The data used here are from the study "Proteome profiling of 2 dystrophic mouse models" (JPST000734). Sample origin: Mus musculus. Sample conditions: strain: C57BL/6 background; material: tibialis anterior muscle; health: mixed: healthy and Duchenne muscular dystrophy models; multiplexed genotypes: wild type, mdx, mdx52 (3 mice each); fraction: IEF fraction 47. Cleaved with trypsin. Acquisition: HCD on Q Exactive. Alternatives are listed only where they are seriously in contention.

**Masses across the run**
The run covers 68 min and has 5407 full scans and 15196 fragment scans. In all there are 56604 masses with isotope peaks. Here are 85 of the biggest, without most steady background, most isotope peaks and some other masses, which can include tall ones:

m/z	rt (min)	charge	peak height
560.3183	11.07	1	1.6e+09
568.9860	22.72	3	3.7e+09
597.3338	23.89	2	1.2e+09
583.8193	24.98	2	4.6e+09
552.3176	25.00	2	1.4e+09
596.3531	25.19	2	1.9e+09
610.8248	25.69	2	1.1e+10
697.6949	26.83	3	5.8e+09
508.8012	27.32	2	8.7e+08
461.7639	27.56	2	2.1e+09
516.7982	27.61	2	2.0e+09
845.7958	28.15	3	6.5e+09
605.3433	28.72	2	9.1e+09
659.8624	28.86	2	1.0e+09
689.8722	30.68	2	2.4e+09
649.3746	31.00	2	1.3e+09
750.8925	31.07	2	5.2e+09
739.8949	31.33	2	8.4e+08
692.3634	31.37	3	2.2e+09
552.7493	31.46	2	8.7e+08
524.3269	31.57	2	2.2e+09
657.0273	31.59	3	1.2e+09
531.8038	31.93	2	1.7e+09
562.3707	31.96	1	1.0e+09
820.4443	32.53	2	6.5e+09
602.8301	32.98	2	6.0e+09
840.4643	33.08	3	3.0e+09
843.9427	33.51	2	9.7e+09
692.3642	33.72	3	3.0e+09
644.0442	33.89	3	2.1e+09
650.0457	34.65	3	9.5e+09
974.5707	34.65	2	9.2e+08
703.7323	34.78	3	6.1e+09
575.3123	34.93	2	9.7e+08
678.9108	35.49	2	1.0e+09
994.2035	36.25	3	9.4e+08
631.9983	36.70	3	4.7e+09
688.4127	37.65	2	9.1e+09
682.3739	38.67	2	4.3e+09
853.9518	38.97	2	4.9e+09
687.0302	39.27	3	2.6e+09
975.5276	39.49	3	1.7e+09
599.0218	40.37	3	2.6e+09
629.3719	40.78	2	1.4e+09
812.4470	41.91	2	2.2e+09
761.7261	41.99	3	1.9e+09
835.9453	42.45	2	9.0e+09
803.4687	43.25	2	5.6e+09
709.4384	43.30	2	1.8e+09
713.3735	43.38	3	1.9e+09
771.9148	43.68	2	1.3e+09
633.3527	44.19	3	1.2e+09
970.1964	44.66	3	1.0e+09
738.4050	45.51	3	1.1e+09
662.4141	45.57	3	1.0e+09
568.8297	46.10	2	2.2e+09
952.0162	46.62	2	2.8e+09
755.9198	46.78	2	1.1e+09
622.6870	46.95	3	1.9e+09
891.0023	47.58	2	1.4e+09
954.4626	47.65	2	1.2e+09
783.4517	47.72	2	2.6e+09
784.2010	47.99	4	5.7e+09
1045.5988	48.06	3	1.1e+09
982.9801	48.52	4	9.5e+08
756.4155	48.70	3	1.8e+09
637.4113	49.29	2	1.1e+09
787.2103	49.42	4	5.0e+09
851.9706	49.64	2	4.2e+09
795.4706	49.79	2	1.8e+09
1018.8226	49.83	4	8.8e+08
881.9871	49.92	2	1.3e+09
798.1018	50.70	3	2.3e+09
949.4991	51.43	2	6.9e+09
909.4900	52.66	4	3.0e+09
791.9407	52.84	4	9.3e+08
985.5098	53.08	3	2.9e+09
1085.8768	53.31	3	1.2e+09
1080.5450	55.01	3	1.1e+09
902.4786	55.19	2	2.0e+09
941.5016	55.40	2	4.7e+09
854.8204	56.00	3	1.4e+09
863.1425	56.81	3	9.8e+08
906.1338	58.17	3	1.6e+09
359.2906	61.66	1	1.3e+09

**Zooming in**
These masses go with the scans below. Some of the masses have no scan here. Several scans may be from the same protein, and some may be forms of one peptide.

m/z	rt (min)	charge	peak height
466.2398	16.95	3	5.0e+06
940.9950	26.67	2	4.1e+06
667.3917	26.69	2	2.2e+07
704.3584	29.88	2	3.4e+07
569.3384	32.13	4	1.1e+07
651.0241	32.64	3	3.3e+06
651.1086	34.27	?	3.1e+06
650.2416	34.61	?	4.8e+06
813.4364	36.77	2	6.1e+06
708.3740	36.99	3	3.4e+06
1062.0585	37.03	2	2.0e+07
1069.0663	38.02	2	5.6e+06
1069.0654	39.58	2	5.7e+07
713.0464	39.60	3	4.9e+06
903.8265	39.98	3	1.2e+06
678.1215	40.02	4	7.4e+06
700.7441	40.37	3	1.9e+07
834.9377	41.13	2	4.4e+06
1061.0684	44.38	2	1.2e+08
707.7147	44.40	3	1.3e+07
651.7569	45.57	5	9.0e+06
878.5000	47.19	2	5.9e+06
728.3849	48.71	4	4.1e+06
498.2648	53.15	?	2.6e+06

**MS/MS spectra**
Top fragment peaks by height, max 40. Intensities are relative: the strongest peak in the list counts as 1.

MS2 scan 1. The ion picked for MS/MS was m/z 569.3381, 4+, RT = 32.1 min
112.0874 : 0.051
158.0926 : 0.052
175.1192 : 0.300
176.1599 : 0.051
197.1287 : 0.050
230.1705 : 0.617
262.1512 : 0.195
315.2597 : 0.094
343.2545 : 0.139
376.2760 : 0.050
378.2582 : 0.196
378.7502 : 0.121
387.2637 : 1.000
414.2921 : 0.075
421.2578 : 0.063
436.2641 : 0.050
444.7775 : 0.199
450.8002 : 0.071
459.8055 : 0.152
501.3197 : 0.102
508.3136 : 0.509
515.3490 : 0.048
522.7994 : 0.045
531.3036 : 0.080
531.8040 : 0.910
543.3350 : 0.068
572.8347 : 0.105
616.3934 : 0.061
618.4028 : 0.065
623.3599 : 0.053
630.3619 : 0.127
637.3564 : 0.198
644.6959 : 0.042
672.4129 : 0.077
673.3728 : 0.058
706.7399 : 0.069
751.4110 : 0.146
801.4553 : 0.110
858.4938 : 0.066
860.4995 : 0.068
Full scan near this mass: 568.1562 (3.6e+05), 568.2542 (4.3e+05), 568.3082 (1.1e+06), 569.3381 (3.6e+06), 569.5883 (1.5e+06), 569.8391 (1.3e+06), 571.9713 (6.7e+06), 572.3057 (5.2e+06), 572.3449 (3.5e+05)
Leading candidate: [TMT6plex]-IAEK[TMT6plex]DEEIDQLK[TMT6plex]R
P(correct): 99%
From: Myosin-4 (Myh4, Q5SX39) (or a close relative)
Peaks accounted for:
- y4++, 387.2637
- tag ion, 230.1705
- b5++, 508.3136
- y1+, 175.1192
- y5++, 444.7775
- b7++, 637.3564
- b9++, 751.4110
- b1+, 343.2545
- y8++, 630.3619
- y4-NH3++, 378.7502
- b6++, 572.8347
- y6++, 501.3197
- a1+, 315.2597
- b2+, 414.2921
- b4++, 450.8002
- b3+, 543.3350
- internal-AEK[TMT6plex]D, 673.3728
- y1-NH3+, 158.0926
- R-NH3 immonium, 112.0874
- y5-NH3++, 436.2641
- y12+++, 644.6959

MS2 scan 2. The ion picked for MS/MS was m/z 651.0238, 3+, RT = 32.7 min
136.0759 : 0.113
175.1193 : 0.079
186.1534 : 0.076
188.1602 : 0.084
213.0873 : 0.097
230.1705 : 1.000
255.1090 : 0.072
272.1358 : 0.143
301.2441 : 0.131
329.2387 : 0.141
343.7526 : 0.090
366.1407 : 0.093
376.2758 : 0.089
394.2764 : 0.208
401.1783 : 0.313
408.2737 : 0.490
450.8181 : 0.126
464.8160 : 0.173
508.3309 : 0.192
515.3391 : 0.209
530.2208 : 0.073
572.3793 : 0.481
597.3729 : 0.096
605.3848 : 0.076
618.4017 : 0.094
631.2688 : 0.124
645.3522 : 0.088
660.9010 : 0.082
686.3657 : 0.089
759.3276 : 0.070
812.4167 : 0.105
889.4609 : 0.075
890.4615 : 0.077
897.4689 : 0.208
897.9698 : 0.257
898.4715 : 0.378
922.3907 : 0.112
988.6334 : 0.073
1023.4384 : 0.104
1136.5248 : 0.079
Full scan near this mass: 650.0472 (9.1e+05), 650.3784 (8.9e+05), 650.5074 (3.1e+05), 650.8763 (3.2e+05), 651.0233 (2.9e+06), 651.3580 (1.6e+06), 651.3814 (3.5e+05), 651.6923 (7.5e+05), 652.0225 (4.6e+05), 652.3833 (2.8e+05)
Leading candidate: [TMT6plex]-VK[TMT6plex]ELTYQTEED[Dehydrated]R
P(correct): 90%
From: Myosin-4 (Myh4, Q5SX39) (or a close relative)
Peaks accounted for:
- tag ion, 230.1705
- b3++, 408.2737
- y3+, 401.1783
- b5++, 515.3391
- b4++, 464.8160
- y2+, 272.1358
- b1+, 329.2387
- a1+, 301.2441
- y5+, 631.2688
- Y immonium, 136.0759
- y7+, 922.3907
- y8+, 1023.4384
- b2++, 343.7526
- precursor-NH3+++, 645.3522
- b7++, 660.9010
- y9+, 1136.5248
- y1+, 175.1193
- y4+, 530.2208
- y2-NH3+, 255.1090
- y6+, 759.3276

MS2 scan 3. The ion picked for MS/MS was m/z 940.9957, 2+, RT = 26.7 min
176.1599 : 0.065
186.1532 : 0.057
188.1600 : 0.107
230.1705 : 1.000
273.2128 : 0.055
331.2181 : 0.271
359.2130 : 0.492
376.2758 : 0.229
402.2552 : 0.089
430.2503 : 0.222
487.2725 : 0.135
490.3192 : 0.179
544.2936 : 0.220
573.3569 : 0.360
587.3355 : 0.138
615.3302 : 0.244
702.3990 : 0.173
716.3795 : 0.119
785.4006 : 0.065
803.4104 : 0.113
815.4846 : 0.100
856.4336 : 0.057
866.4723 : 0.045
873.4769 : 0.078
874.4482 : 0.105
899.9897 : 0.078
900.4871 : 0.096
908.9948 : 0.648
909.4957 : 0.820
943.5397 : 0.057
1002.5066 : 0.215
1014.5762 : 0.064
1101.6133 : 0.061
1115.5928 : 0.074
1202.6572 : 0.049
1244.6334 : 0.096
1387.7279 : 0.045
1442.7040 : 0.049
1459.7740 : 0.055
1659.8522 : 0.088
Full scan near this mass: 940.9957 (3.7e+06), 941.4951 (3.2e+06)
Leading candidate: [TMT6plex]-EAGGATSAQIEM[Oxidation]NK[TMT6plex]
P(correct): 99%
From: Myosin-4 (Myh4, Q5SX39) (or a close relative)
Peaks accounted for:
- tag ion, 230.1705
- precursor-CH4SO++ isotope, 909.4957
- precursor-CH4SO++, 908.9948
- b1+, 359.2130
- y3-CH4SO+, 573.3569
- a1+, 331.2181
- b5+, 615.3302
- y1+, 376.2758
- b2+, 430.2503
- b4+, 544.2936
- b9+, 1002.5066
- y2+, 490.3192
- y4-CH4SO+, 702.3990
- a5+, 587.3355
- b3+, 487.2725
- b6+, 716.3795
- b7+, 803.4104
- b8+, 874.4482
- y5-CH4SO+, 815.4846
- b11+, 1244.6334
- a2+, 402.2552
- b10+, 1115.5928
- b7-H2O+, 785.4006
- y7-CH4SO+, 1014.5762
- y8-CH4SO+, 1101.6133
- y6-CH4SO+, 943.5397
- b8-H2O+, 856.4336
- y9-CH4SO+, 1202.6572

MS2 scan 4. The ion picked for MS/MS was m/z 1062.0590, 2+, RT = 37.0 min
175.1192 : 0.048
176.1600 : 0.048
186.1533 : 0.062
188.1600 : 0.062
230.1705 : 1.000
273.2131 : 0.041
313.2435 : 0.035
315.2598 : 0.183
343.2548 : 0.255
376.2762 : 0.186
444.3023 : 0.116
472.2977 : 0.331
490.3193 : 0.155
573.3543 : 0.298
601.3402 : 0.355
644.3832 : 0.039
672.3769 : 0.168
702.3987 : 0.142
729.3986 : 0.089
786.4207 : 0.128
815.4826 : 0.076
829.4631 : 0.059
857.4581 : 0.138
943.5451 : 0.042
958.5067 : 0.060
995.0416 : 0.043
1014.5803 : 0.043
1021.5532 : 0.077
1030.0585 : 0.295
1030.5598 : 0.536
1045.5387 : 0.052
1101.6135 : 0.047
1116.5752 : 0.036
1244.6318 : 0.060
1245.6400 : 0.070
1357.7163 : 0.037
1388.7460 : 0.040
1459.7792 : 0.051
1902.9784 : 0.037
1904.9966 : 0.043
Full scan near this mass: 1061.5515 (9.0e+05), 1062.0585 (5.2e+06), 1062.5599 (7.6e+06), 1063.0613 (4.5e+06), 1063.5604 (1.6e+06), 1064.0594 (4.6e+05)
Compared with scan 3, this peptide measures about 242.13 Da heavier. Shared peaks include scan 3's y1+ and y2+. Shifted by that mass: scan 3's b1+ to 601.3402 (b3+ here), b2+ to 672.3769 (b4+ here), b3+ to 729.3986 (b5+ here), b4+ to 786.4207 (b6+ here), b5+ to 857.4581 (b7+ here).
Leading candidate: [TMT6plex]-LEEAGGATSAQIEM[Oxidation]NK[TMT6plex]
P(correct): 99%
From: Myosin-4 (Myh4, Q5SX39) (or a close relative)
Peaks accounted for:
- tag ion, 230.1705
- precursor-CH4SO++ isotope, 1030.5598
- b3+, 601.3402
- b2+, 472.2977
- y3-CH4SO+, 573.3543
- precursor-CH4SO++, 1030.0585
- b1+, 343.2548
- y1+, 376.2762
- a1+, 315.2598
- b4+, 672.3769
- y2+, 490.3193
- y4-CH4SO+, 702.3987
- b7+, 857.4581
- b6+, 786.4207
- a2+, 444.3023
- b5+, 729.3986
- y5-CH4SO+, 815.4826
- b11+ isotope, 1245.6400
- b8+, 958.5067
- b11+, 1244.6318
- a7+, 829.4631
- b9+, 1045.5387
- y8-CH4SO+, 1101.6135
- y7-CH4SO+, 1014.5803
- y6-CH4SO+, 943.5451
- a4+, 644.3832
- b12+, 1357.7163
- b10+, 1116.5752

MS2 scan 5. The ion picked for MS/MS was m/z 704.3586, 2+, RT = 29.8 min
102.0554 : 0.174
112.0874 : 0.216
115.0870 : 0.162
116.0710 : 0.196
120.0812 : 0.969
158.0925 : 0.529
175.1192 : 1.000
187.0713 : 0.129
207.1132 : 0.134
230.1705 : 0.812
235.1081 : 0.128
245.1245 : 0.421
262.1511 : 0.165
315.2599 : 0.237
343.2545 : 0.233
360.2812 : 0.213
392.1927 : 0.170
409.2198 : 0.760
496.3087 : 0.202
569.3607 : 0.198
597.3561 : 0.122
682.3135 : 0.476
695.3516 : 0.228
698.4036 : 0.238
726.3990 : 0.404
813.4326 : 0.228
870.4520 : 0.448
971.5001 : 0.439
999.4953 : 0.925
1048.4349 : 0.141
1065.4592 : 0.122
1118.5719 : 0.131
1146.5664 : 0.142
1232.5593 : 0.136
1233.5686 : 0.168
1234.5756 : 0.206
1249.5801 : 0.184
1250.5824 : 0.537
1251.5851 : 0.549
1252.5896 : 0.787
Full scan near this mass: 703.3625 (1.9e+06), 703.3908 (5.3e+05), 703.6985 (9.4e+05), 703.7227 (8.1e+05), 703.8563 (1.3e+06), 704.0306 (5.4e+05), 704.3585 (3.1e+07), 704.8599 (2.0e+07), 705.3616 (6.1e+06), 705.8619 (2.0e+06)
Leading candidate: [TMT6plex]-LH[Oxidation]TESGEFSR
P(correct): 90%
From: Myosin-4 (Myh4, Q5SX39)
Peaks accounted for:
- y1+, 175.1192
- F immonium, 120.0812
- b7+, 999.4953
- tag ion, 230.1705
- y3+, 409.2198
- y1-NH3+, 158.0925
- y6+, 682.3135
- b6+, 870.4520
- a7+, 971.5001
- y2-NH3+, 245.1245
- b4+, 726.3990
- a4+, 698.4036
- a1+, 315.2599
- b1+, 343.2545
- precursor-H2O++, 695.3516
- b5+, 813.4326
- R-NH3 immonium, 112.0874
- b2+, 496.3087
- a3+, 569.3607
- E immonium, 102.0554
- y3-NH3+, 392.1927
- y2+, 262.1511
- b8+, 1146.5664
- y9-NH3+, 1048.4349
- internal-FS-CO, 207.1132
- a8+, 1118.5719
- internal-GE, 187.0713
- internal-FS, 235.1081
- b3+, 597.3561
- y9+, 1065.4592

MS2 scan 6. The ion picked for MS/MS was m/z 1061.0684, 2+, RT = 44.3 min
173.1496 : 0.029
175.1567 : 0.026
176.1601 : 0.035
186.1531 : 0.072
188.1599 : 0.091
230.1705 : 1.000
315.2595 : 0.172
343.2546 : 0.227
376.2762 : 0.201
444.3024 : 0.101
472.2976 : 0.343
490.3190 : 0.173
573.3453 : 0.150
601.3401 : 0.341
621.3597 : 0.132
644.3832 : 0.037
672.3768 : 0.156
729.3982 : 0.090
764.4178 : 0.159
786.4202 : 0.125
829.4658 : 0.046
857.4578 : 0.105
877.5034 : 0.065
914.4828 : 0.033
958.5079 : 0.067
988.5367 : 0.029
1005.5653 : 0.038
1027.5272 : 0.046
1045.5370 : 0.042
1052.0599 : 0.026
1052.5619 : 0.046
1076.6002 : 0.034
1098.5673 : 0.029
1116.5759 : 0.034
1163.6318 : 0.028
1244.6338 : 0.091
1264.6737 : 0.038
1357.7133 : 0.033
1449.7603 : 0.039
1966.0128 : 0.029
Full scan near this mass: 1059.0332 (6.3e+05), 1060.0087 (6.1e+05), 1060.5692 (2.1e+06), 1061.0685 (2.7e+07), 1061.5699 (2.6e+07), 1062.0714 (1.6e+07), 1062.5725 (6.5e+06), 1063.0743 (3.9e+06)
Compared with scan 4, the neutral mass is about 1.98 Da lighter. The peaks in common include that scan's b7+, b8+, b9+, b10+, b11+, b12+, y1+ and y2+.
Leading candidate: [TMT6plex]-LEEAGGATSAQIE[Methyl]MNK[TMT6plex]
P(correct): 90%
From: Myosin-4 (Myh4, Q5SX39) (or a close relative)
Peaks accounted for:
- tag ion, 230.1705
- b2+, 472.2976
- b3+, 601.3401
- b1+, 343.2546
- y1+, 376.2762
- y2+, 490.3190
- a1+, 315.2595
- y4+, 764.4178
- b4+, 672.3768
- a3+, 573.3453
- y3+, 621.3597
- b6+, 786.4202
- b7+, 857.4578
- a2+, 444.3024
- b11+, 1244.6338
- b5+, 729.3982
- b8+, 958.5079
- y5+, 877.5034
- b9-H2O+, 1027.5272
- precursor-NH3++, 1052.5619
- a7+, 829.4658
- b9+, 1045.5370
- y12+, 1449.7603
- y9+, 1264.6737
- y6+, 1005.5653
- a4+, 644.3832
- y7+, 1076.6002
- b10+, 1116.5759
- b12+, 1357.7133
- y6-NH3+, 988.5367
- b10-H2O+, 1098.5673
- y8+, 1163.6318
- precursor-H2O++, 1052.0599

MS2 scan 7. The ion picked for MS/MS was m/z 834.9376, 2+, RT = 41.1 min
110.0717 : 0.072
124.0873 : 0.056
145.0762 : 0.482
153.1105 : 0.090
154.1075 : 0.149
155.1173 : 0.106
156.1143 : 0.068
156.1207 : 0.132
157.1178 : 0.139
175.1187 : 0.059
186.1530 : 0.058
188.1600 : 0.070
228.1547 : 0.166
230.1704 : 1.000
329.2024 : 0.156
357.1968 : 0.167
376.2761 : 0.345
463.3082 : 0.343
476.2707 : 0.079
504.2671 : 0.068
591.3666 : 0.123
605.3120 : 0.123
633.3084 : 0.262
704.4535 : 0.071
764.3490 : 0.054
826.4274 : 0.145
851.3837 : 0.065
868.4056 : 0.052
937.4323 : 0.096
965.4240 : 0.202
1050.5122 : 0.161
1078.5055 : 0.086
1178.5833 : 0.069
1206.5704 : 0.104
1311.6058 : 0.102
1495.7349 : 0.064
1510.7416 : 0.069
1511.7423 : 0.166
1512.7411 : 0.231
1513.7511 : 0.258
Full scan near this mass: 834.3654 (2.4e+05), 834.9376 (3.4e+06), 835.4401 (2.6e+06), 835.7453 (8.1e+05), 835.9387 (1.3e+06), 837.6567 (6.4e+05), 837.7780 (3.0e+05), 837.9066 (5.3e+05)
Leading candidate: [TMT6plex]-EFE[Dehydrated]M[Oxidation]SNLQSK[TMT6plex]
P(correct): 40%
Runners-up: [TMT6plex]-E[Dehydrated]FEM[Oxidation]SNLQSK[TMT6plex] (prob. 40%); [TMT6plex]-EFEM[Oxidation]S[Dehydrated]NLQSK[TMT6plex] (prob. 10%)
From: Myosin-4 (Myh4, Q5SX39) (or a close relative)
Peaks accounted for, assuming the first:
- tag ion, 230.1704
- y1+, 376.2761
- y2+, 463.3082
- b6+, 965.4240
- a7+, 1050.5122
- precursor-NH3++, 826.4274
- y3+, 591.3666
- b8+, 1206.5704
- a6+, 937.4323
- b7+, 1078.5055
- y4+, 704.4535
- b5+, 851.3837
- b4+, 764.3490

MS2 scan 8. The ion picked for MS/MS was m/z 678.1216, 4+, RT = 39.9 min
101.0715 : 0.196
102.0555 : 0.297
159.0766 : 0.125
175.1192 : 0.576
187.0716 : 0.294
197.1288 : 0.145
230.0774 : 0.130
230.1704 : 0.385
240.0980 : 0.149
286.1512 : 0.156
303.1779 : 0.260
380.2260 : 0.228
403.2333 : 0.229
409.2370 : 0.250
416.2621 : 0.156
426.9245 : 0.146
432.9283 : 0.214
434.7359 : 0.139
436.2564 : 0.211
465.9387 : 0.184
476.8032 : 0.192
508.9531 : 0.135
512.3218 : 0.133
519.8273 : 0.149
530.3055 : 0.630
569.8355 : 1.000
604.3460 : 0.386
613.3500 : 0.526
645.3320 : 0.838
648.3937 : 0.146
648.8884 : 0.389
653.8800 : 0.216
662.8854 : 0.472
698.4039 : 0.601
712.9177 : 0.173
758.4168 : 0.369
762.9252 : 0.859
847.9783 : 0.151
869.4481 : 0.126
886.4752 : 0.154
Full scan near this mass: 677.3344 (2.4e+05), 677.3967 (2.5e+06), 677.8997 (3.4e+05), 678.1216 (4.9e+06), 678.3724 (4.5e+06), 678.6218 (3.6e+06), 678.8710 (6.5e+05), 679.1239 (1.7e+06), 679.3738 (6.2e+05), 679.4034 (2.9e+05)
Leading candidate: [TMT6plex]-K[Succinyl]K[TMT6plex]HADSVAELGEQIDNLQR
P(correct): 85%
From: Myosin-4 (Myh4, Q5SX39) (or a close relative)
Peaks accounted for:
- b5++, 569.8355
- b9++, 762.9252
- y5+, 645.3320
- y4+, 530.3055
- b8++, 698.4039
- y1+, 175.1192
- b6++, 613.3500
- b7++, 662.8854
- b6-H2O++, 604.3460
- tag ion, 230.1704
- y6+, 758.4168
- E immonium, 102.0555
- internal-AD, 187.0716
- y2+, 303.1779
- b6+++, 409.2370
- b5+++, 380.2260
- b7-H2O++, 653.8800
- Q immonium, 101.0715
- b3++, 476.8032
- b8+++, 465.9387
- y2-NH3+, 286.1512
- y3+, 416.2621
- y7+, 886.4752
- b11++, 847.9783
- y7-H2O++, 434.7359
- b9+++, 508.9531
- b4++, 512.3218
- internal-DN, 230.0774
- y7-NH3+, 869.4481
- internal-AD-CO, 159.0766

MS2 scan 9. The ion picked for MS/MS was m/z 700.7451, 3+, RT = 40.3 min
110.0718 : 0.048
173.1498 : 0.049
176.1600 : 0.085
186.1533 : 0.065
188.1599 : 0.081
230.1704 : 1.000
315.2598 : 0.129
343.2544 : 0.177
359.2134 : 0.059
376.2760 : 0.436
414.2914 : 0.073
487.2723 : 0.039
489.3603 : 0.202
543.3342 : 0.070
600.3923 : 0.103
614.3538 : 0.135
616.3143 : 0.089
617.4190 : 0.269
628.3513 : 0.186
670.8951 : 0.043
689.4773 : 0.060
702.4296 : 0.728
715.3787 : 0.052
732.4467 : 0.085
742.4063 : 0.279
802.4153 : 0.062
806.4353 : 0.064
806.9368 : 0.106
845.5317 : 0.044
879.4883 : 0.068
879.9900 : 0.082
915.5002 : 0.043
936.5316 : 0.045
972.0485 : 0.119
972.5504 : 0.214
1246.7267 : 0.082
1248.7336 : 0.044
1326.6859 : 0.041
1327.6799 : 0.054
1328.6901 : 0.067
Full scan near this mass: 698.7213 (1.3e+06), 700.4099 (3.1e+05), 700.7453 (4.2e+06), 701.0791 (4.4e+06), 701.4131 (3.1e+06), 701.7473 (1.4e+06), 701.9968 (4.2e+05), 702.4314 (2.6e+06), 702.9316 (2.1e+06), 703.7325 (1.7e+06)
Compared with scan 1, the neutral mass is about 174.11 Da lighter. The peaks in common include that scan's b1+, b2+ and b3+.
Leading candidate: [TMT6plex]-IAEK[TMT6plex]D[Dehydrated]EEIDQLK[TMT6plex]
P(correct): 65%
Runners-up: [TMT6plex]-IAEK[TMT6plex]DE[Dehydrated]EIDQLK[TMT6plex] (prob. 10%); [TMT6plex]-IAEK[TMT6plex]DEE[Dehydrated]IDQLK[TMT6plex] (prob. 10%)
From: Myosin-4 (Myh4, Q5SX39) (or a close relative)
Peaks accounted for, assuming the first:
- tag ion, 230.1704
- y1+, 376.2760
- b9++, 742.4063
- y3+, 617.4190
- y2+, 489.3603
- b7++, 628.3513
- b1+, 343.2544
- a1+, 315.2598
- b10++ isotope, 806.9368
- y3-NH3+, 600.3923
- y4+, 732.4467
- y11++ isotope, 879.9900
- b2+, 414.2914
- b3+, 543.3342
- y11++, 879.4883
- b10++, 806.4353
- y5+, 845.5317

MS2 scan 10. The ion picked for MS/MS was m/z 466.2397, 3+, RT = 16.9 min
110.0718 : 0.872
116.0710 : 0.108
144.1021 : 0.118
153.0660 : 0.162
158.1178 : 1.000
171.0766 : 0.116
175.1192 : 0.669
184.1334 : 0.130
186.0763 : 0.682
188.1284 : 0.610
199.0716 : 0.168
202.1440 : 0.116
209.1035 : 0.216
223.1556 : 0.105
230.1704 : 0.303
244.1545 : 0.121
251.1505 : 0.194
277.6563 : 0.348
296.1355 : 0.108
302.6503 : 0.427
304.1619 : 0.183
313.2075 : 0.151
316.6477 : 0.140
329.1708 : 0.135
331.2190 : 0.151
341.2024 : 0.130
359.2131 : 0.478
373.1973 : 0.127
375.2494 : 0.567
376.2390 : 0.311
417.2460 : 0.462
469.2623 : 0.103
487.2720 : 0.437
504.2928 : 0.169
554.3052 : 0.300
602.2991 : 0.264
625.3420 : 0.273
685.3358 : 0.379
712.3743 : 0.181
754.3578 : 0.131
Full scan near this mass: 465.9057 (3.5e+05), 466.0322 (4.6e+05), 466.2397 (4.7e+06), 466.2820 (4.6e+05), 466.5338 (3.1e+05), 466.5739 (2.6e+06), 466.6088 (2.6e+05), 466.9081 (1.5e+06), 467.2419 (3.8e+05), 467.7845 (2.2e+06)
Leading candidate: [TMT6plex]-EQDT[Dehydrated]SAHLER
P(correct): 70%
Runners-up: [TMT6plex]-EQD[Dehydrated]TSAHLER (prob. 10%); [TMT6plex]-EQDTS[Dehydrated]AHLER (prob. 10%)
From: Myosin-4 (Myh4, Q5SX39) (or a close relative)
Peaks accounted for, assuming the first:
- H immonium, 110.0718
- y1+, 175.1192
- b1+, 359.2131
- y3+, 417.2460
- b2+, 487.2720
- b4+, 685.3358
- y4++, 277.6563
- tag ion, 230.1704
- y4+, 554.3052
- y5+, 625.3420
- b3+, 602.2991
- internal-AH, 209.1035
- internal-HL, 251.1505
- y2+, 304.1619
- y6+, 712.3743
- internal-DT[Dehydrated], 199.0716
- internal-T[Dehydrated]S-H2O, 153.0660
- a1+, 331.2190
- b5-H2O+, 754.3578
- internal-T[Dehydrated]S, 171.0766
- internal-SAH, 296.1355
- internal-HL-CO, 223.1556
- b2-H2O+, 469.2623

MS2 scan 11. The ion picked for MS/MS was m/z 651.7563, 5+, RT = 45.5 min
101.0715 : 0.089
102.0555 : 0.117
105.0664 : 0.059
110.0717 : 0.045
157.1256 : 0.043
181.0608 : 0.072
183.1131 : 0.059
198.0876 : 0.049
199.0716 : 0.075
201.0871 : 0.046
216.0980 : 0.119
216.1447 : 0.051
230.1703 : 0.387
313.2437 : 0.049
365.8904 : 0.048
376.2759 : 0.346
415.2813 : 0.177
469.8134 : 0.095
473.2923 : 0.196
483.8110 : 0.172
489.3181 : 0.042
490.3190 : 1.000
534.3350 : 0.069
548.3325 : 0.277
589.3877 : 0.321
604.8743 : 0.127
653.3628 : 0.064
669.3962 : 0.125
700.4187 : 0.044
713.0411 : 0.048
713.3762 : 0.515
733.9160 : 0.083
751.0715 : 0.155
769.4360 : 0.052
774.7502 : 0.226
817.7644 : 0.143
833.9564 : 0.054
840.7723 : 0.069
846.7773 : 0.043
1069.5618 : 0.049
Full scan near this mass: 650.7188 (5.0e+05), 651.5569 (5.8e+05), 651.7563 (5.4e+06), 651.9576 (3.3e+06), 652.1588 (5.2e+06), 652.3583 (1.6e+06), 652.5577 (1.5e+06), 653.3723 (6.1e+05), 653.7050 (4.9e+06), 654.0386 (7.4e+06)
Leading candidate: [TMT6plex]-K[TMT6plex]IQ[Deamidated]HELEEAEERADIAESQVNK[TMT6plex]
P(correct): 50%
Runners-up: [TMT6plex]-K[TMT6plex]LQ[Deamidated]HELEEAEERADIAESQVNK[TMT6plex] (prob. 50%)
From: Myosin-4 (Myh4, Q5SX39) (or a close relative)
Peaks accounted for, assuming the first:
- y2+, 490.3190
- b14+++, 713.3762
- tag ion, 230.1703
- y1+, 376.2759
- y3+, 589.3877
- b5++, 548.3325
- b16+++, 774.7502
- y2-NH3+, 473.2923
- b3++, 415.2813
- b4++, 483.8110
- b15+++, 751.0715
- b17+++, 817.7644
- b6++, 604.8743
- b7++, 669.3962
- internal-SQ, 216.0980
- E immonium, 102.0555
- Q immonium, 101.0715
- b8++, 733.9160
- b10++, 833.9564
- b9++, 769.4360
- internal-SQ-H2O, 198.0876
- b14++, 1069.5618
- b5+++, 365.8904
- internal-EA, 201.0871
- H immonium, 110.0717
- y4-NH3+, 700.4187
- b18+++, 846.7773

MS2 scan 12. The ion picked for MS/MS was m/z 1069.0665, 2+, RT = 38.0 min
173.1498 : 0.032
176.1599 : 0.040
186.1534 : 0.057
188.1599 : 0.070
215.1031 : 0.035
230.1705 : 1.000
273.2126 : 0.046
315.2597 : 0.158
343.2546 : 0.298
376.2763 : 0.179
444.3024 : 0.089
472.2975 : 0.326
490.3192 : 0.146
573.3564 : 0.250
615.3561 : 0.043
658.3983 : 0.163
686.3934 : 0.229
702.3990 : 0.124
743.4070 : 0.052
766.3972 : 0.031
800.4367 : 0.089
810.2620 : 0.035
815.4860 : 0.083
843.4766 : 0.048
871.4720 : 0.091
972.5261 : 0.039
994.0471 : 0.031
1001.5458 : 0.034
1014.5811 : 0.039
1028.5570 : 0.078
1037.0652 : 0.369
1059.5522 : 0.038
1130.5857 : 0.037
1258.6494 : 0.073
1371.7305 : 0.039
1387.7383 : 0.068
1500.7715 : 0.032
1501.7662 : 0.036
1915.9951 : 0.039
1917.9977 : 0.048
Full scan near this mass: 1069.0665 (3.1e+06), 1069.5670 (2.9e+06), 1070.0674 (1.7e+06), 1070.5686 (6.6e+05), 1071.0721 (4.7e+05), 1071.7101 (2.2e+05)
Compared with scan 4, the neutral mass is about 14.01 Da heavier. Shared peaks include that scan's b1+, b2+, y1+ and y2+. Moved by the same mass: scan 4's b3+ to 615.3561, b4+ to 686.3934, b5+ to 743.4070, b6+ to 800.4367, b7+ to 871.4720.
Leading candidate: [TMT6plex]-LEE[Methyl]AGGATSAQIEM[Oxidation]NK[TMT6plex]
P(correct): 90%
From: Myosin-4 (Myh4, Q5SX39) (or a close relative)
Peaks accounted for:
- tag ion, 230.1705
- precursor-CH4SO++, 1037.0652
- b2+, 472.2975
- b1+, 343.2546
- y3-CH4SO+, 573.3564
- b4+, 686.3934
- y1+, 376.2763
- a4+, 658.3983
- a1+, 315.2597
- y2+, 490.3192
- y4-CH4SO+, 702.3990
- b7+, 871.4720
- a2+, 444.3024
- b6+, 800.4367
- y5-CH4SO+, 815.4860
- b11+, 1258.6494
- y12-CH4SO+, 1387.7383
- b5+, 743.4070
- a7+, 843.4766
- b3+, 615.3561
- b8+, 972.5261
- y7-CH4SO+, 1014.5811
- b12+, 1371.7305
- b9+, 1059.5522
- b10+, 1130.5857
- b13+ isotope, 1501.7662
- internal-E[Methyl]A, 215.1031
- b13+, 1500.7715
- y4+, 766.3972

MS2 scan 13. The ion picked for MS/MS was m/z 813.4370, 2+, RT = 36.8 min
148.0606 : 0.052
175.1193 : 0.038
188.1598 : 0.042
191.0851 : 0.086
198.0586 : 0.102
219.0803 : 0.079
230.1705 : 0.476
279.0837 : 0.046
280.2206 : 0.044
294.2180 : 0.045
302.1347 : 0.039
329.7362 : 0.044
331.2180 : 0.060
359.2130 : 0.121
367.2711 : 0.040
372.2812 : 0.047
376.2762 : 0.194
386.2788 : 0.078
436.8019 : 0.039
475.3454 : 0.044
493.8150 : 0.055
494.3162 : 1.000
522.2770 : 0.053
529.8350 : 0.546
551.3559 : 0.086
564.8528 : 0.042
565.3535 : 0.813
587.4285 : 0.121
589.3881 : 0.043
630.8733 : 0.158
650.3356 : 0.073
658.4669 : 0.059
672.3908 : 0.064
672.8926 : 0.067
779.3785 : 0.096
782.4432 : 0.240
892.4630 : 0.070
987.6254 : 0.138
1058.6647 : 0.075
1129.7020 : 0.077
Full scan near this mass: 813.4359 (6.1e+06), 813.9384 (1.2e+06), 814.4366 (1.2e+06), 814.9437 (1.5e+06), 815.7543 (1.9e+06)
Leading candidate: [TMT6plex]-K[TMT6plex]AITDAAMM[Oxidation]AE
P(correct): 98%
From: Myosin-4 (Myh4, Q5SX39) (or a close relative)
Peaks accounted for:
- b5++, 494.3162
- b7++, 565.3535
- b6++, 529.8350
- tag ion, 230.1705
- b8++, 630.8733
- b5+, 987.6254
- b1+, 587.4285
- internal-M[Oxidation]A-CO, 191.0851
- internal-M[Oxidation]A, 219.0803
- b7+, 1129.7020
- b6+, 1058.6647
- b2+, 658.4669
- y1+, 148.0606
- internal-MM[Oxidation], 279.0837
- y3-CH4SO+, 302.1347

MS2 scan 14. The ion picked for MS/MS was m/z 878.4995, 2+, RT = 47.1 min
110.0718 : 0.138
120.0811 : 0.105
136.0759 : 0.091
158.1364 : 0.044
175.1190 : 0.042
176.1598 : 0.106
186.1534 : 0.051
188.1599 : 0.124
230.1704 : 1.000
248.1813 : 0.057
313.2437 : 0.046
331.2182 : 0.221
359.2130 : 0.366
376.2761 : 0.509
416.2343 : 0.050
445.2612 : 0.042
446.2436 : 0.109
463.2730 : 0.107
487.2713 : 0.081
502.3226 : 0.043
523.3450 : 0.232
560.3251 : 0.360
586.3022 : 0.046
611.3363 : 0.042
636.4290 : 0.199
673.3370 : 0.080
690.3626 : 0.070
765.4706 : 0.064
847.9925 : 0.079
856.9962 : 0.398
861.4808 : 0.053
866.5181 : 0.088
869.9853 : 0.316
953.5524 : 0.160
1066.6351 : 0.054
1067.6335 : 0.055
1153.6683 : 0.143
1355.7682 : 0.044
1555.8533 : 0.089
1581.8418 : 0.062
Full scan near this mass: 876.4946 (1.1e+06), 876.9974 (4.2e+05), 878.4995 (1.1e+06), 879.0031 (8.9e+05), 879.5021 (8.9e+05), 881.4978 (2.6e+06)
Leading candidate: [TMT6plex]-ESR[Deamidated]SLSTELFK[TMT6plex]
P(correct): 45%
Runners-up: [TMT6plex]-ESR[Deamidated]SLSTEIFK[TMT6plex] (prob. 45%)
From: Myosin-4 (Myh4, Q5SX39) (or a close relative)
Peaks accounted for, assuming the first:
- tag ion, 230.1704
- y1+, 376.2761
- b1+, 359.2130
- precursor-NH3++, 869.9853
- y2+, 523.3450
- a1+, 331.2182
- y3+, 636.4290
- y6+, 953.5524
- y8+, 1153.6683
- b2+, 446.2436
- F immonium, 120.0811
- y5+, 866.5181
- b4-NH3+, 673.3370
- b4+, 690.3626
- y4+, 765.4706
- y7+ isotope, 1067.6335
- y7+, 1066.6351
- b3-NH3+, 586.3022

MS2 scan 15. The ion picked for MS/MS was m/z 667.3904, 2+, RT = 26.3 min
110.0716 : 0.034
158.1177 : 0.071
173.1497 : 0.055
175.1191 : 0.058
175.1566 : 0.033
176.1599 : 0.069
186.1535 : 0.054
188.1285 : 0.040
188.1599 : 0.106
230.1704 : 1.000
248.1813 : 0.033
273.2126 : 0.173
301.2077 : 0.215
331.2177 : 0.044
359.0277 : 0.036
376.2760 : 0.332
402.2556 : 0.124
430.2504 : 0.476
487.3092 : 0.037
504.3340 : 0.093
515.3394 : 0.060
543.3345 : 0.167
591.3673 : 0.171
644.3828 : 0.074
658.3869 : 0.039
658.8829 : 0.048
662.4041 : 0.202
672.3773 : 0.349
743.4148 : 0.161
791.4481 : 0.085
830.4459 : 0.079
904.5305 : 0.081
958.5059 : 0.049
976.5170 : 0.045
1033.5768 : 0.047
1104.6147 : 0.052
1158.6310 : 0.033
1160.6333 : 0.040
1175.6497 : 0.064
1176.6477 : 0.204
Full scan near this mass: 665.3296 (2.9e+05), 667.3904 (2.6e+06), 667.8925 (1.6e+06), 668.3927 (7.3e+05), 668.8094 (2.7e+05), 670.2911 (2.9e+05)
Leading candidate: [TMT6plex]-AELEASQK[TMT6plex]
P(correct): 99%
From: Myosin-4 (Myh4, Q5SX39) (or a close relative)
Peaks accounted for:
- tag ion, 230.1704
- b2+, 430.2504
- b4+, 672.3773
- y1+, 376.2760
- b1+, 301.2077
- y4+, 662.4041
- a1+, 273.2126
- y3+, 591.3673
- b3+, 543.3345
- b5+, 743.4148
- a2+, 402.2556
- y2+, 504.3340
- y5+, 791.4481
- y6+, 904.5305
- b6+, 830.4459
- a4+, 644.3828
- a3+, 515.3394
- b7+, 958.5059
- precursor-NH3++, 658.8829
- y7+, 1033.5768
- precursor-H2O++, 658.3869
- y2-NH3+, 487.3092

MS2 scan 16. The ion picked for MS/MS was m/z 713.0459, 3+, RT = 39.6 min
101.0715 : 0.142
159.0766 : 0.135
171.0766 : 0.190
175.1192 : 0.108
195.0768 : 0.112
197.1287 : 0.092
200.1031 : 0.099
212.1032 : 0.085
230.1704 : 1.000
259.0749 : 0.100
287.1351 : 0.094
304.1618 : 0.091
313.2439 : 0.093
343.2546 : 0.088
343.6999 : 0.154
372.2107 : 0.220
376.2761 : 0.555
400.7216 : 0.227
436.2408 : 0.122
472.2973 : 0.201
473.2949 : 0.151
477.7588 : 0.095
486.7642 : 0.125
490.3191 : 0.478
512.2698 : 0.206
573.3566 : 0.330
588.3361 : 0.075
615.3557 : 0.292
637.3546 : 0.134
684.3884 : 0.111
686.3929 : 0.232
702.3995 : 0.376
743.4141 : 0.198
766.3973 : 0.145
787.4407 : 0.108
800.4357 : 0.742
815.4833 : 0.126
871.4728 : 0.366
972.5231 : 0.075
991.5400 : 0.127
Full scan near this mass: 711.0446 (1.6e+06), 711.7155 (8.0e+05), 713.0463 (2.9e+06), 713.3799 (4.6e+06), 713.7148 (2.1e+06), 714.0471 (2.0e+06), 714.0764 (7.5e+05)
Same neutral mass as scan 12, in a different charge state, but 2 min later. The peaks in common include that scan's b4+, b5+, b6+, b7+, b8+, y1+, y2+ and y4+.
Leading candidate: [TMT6plex]-LEE[Methyl]AGGATSAQIEM[Oxidation]NK[TMT6plex]
P(correct): 90%
From: Myosin-4 (Myh4, Q5SX39) (or a close relative)
Peaks accounted for:
- tag ion, 230.1704
- b6+, 800.4357
- y1+, 376.2761
- y2+, 490.3191
- y4-CH4SO+, 702.3995
- b7+, 871.4728
- y3-CH4SO+, 573.3566
- b3+, 615.3557
- b4+, 686.3929
- b2+, 472.2973
- b5+, 743.4141
- y2-NH3+, 473.2949
- y4+, 766.3973
- Q immonium, 101.0715
- internal-SA, 159.0766
- y3+, 637.3546
- y5-CH4SO+, 815.4833
- internal-AQ, 200.1031
- internal-SAQ, 287.1351
- b1+, 343.2546
- b8+, 972.5231

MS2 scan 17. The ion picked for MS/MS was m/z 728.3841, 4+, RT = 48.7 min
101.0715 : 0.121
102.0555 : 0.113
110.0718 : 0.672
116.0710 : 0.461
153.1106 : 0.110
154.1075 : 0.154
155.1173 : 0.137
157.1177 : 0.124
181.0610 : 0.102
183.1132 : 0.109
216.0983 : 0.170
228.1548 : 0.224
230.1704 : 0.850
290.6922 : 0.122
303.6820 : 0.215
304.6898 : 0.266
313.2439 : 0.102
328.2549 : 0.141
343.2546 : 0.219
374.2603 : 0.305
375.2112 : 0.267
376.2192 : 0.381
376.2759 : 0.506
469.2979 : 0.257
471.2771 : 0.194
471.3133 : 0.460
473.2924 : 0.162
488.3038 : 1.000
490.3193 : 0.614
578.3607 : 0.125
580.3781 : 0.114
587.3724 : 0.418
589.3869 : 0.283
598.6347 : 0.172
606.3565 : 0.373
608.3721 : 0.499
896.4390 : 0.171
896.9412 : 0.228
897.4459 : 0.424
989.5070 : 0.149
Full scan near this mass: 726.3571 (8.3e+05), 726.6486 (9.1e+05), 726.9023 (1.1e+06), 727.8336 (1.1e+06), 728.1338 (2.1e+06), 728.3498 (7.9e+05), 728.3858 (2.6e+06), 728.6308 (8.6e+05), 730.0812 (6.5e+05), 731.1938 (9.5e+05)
Leading candidate: [TMT6plex]-IQHE[Methyl]LEEAEERADIAESQVNK[TMT6plex]
P(correct): 20%
Runners-up: [TMT6plex]-LQHE[Methyl]LEEAEERADIAESQVNK[TMT6plex] (prob. 20%)
From: Myosin-4 (Myh4, Q5SX39) (or a close relative), if the peptide is right
Peaks accounted for, assuming the first:
- tag ion, 230.1704
- H immonium, 110.0718
- y2+, 490.3193
- y1+, 376.2759
- b3+, 608.3721
- b2+, 471.3133
- b13++, 897.4459
- b4++, 376.2192
- y3+, 589.3869
- b3++, 304.6898
- b1+, 343.2546
- b13+++, 598.6347
- internal-SQ, 216.0983
- y2-NH3+, 473.2924
- b15++, 989.5070
- Q immonium, 101.0715
- a3+, 580.3781
- E immonium, 102.0555

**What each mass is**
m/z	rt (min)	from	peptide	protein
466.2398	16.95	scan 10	[TMT6plex]-EQDT[Dehydrated]SAHLER (site uncertain)	Myh4 (or a close relative)
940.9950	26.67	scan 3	[TMT6plex]-EAGGATSAQIEM[Oxidation]NK[TMT6plex]	Myh4 (or a close relative)
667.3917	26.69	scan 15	[TMT6plex]-AELEASQK[TMT6plex]	Myh4 (or a close relative)
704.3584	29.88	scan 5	[TMT6plex]-LH[Oxidation]TESGEFSR	Myh4
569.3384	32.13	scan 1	[TMT6plex]-IAEK[TMT6plex]DEEIDQLK[TMT6plex]R	Myh4 (or a close relative)
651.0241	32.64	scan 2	[TMT6plex]-VK[TMT6plex]ELTYQTEED[Dehydrated]R	Myh4 (or a close relative)
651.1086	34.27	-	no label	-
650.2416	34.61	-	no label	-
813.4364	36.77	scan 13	[TMT6plex]-K[TMT6plex]AITDAAMM[Oxidation]AE	Myh4 (or a close relative)
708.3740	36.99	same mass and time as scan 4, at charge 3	[TMT6plex]-LEEAGGATSAQIEM[Oxidation]NK[TMT6plex]	Myh4 (or a close relative)
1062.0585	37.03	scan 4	[TMT6plex]-LEEAGGATSAQIEM[Oxidation]NK[TMT6plex]	Myh4 (or a close relative)
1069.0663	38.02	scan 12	[TMT6plex]-LEE[Methyl]AGGATSAQIEM[Oxidation]NK[TMT6plex]	Myh4 (or a close relative)
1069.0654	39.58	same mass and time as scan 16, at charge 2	[TMT6plex]-LEE[Methyl]AGGATSAQIEM[Oxidation]NK[TMT6plex]	Myh4 (or a close relative)
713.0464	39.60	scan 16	[TMT6plex]-LEE[Methyl]AGGATSAQIEM[Oxidation]NK[TMT6plex]	Myh4 (or a close relative)
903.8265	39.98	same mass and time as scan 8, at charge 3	[TMT6plex]-K[Succinyl]K[TMT6plex]HADSVAELGEQIDNLQR	Myh4 (or a close relative)
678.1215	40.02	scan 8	[TMT6plex]-K[Succinyl]K[TMT6plex]HADSVAELGEQIDNLQR	Myh4 (or a close relative)
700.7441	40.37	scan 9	[TMT6plex]-IAEK[TMT6plex]D[Dehydrated]EEIDQLK[TMT6plex] (site uncertain)	Myh4 (or a close relative)
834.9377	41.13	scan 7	[TMT6plex]-EFE[Dehydrated]M[Oxidation]SNLQSK[TMT6plex] (site uncertain)	Myh4 (or a close relative)
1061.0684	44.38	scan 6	[TMT6plex]-LEEAGGATSAQIE[Methyl]MNK[TMT6plex]	Myh4 (or a close relative)
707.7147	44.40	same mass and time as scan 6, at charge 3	[TMT6plex]-LEEAGGATSAQIE[Methyl]MNK[TMT6plex]	Myh4 (or a close relative)
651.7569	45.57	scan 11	[TMT6plex]-K[TMT6plex]IQ[Deamidated]HELEEAEERADIAESQVNK[TMT6plex] (I or L uncertain)	Myh4 (or a close relative)
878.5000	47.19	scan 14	[TMT6plex]-ESR[Deamidated]SLSTELFK[TMT6plex] (I or L uncertain)	Myh4 (or a close relative)
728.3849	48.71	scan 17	[TMT6plex]-IQHE[Methyl]LEEAEERADIAESQVNK[TMT6plex] (only a guess)	Myh4 (or a close relative), if the peptide is right
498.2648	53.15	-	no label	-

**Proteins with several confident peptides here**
- Scans 1, 2, 3, 4, 5, 6, 7, 8, 9, 10, 11, 12, 13, 14, 15 and 16: 13 peptides of Myosin-4 (Myh4, Q5SX39). These scans cover residues 1088-1097, 1154-1169, 1198-1216, 1284-1293, 1469-1487, 1580-1592, 1761-1771, 1776-1785, 1851-1862 and 1902-1923 of its 1939 residues. 12 of the peptides could also come from a close relative. Scan 17 may belong here too.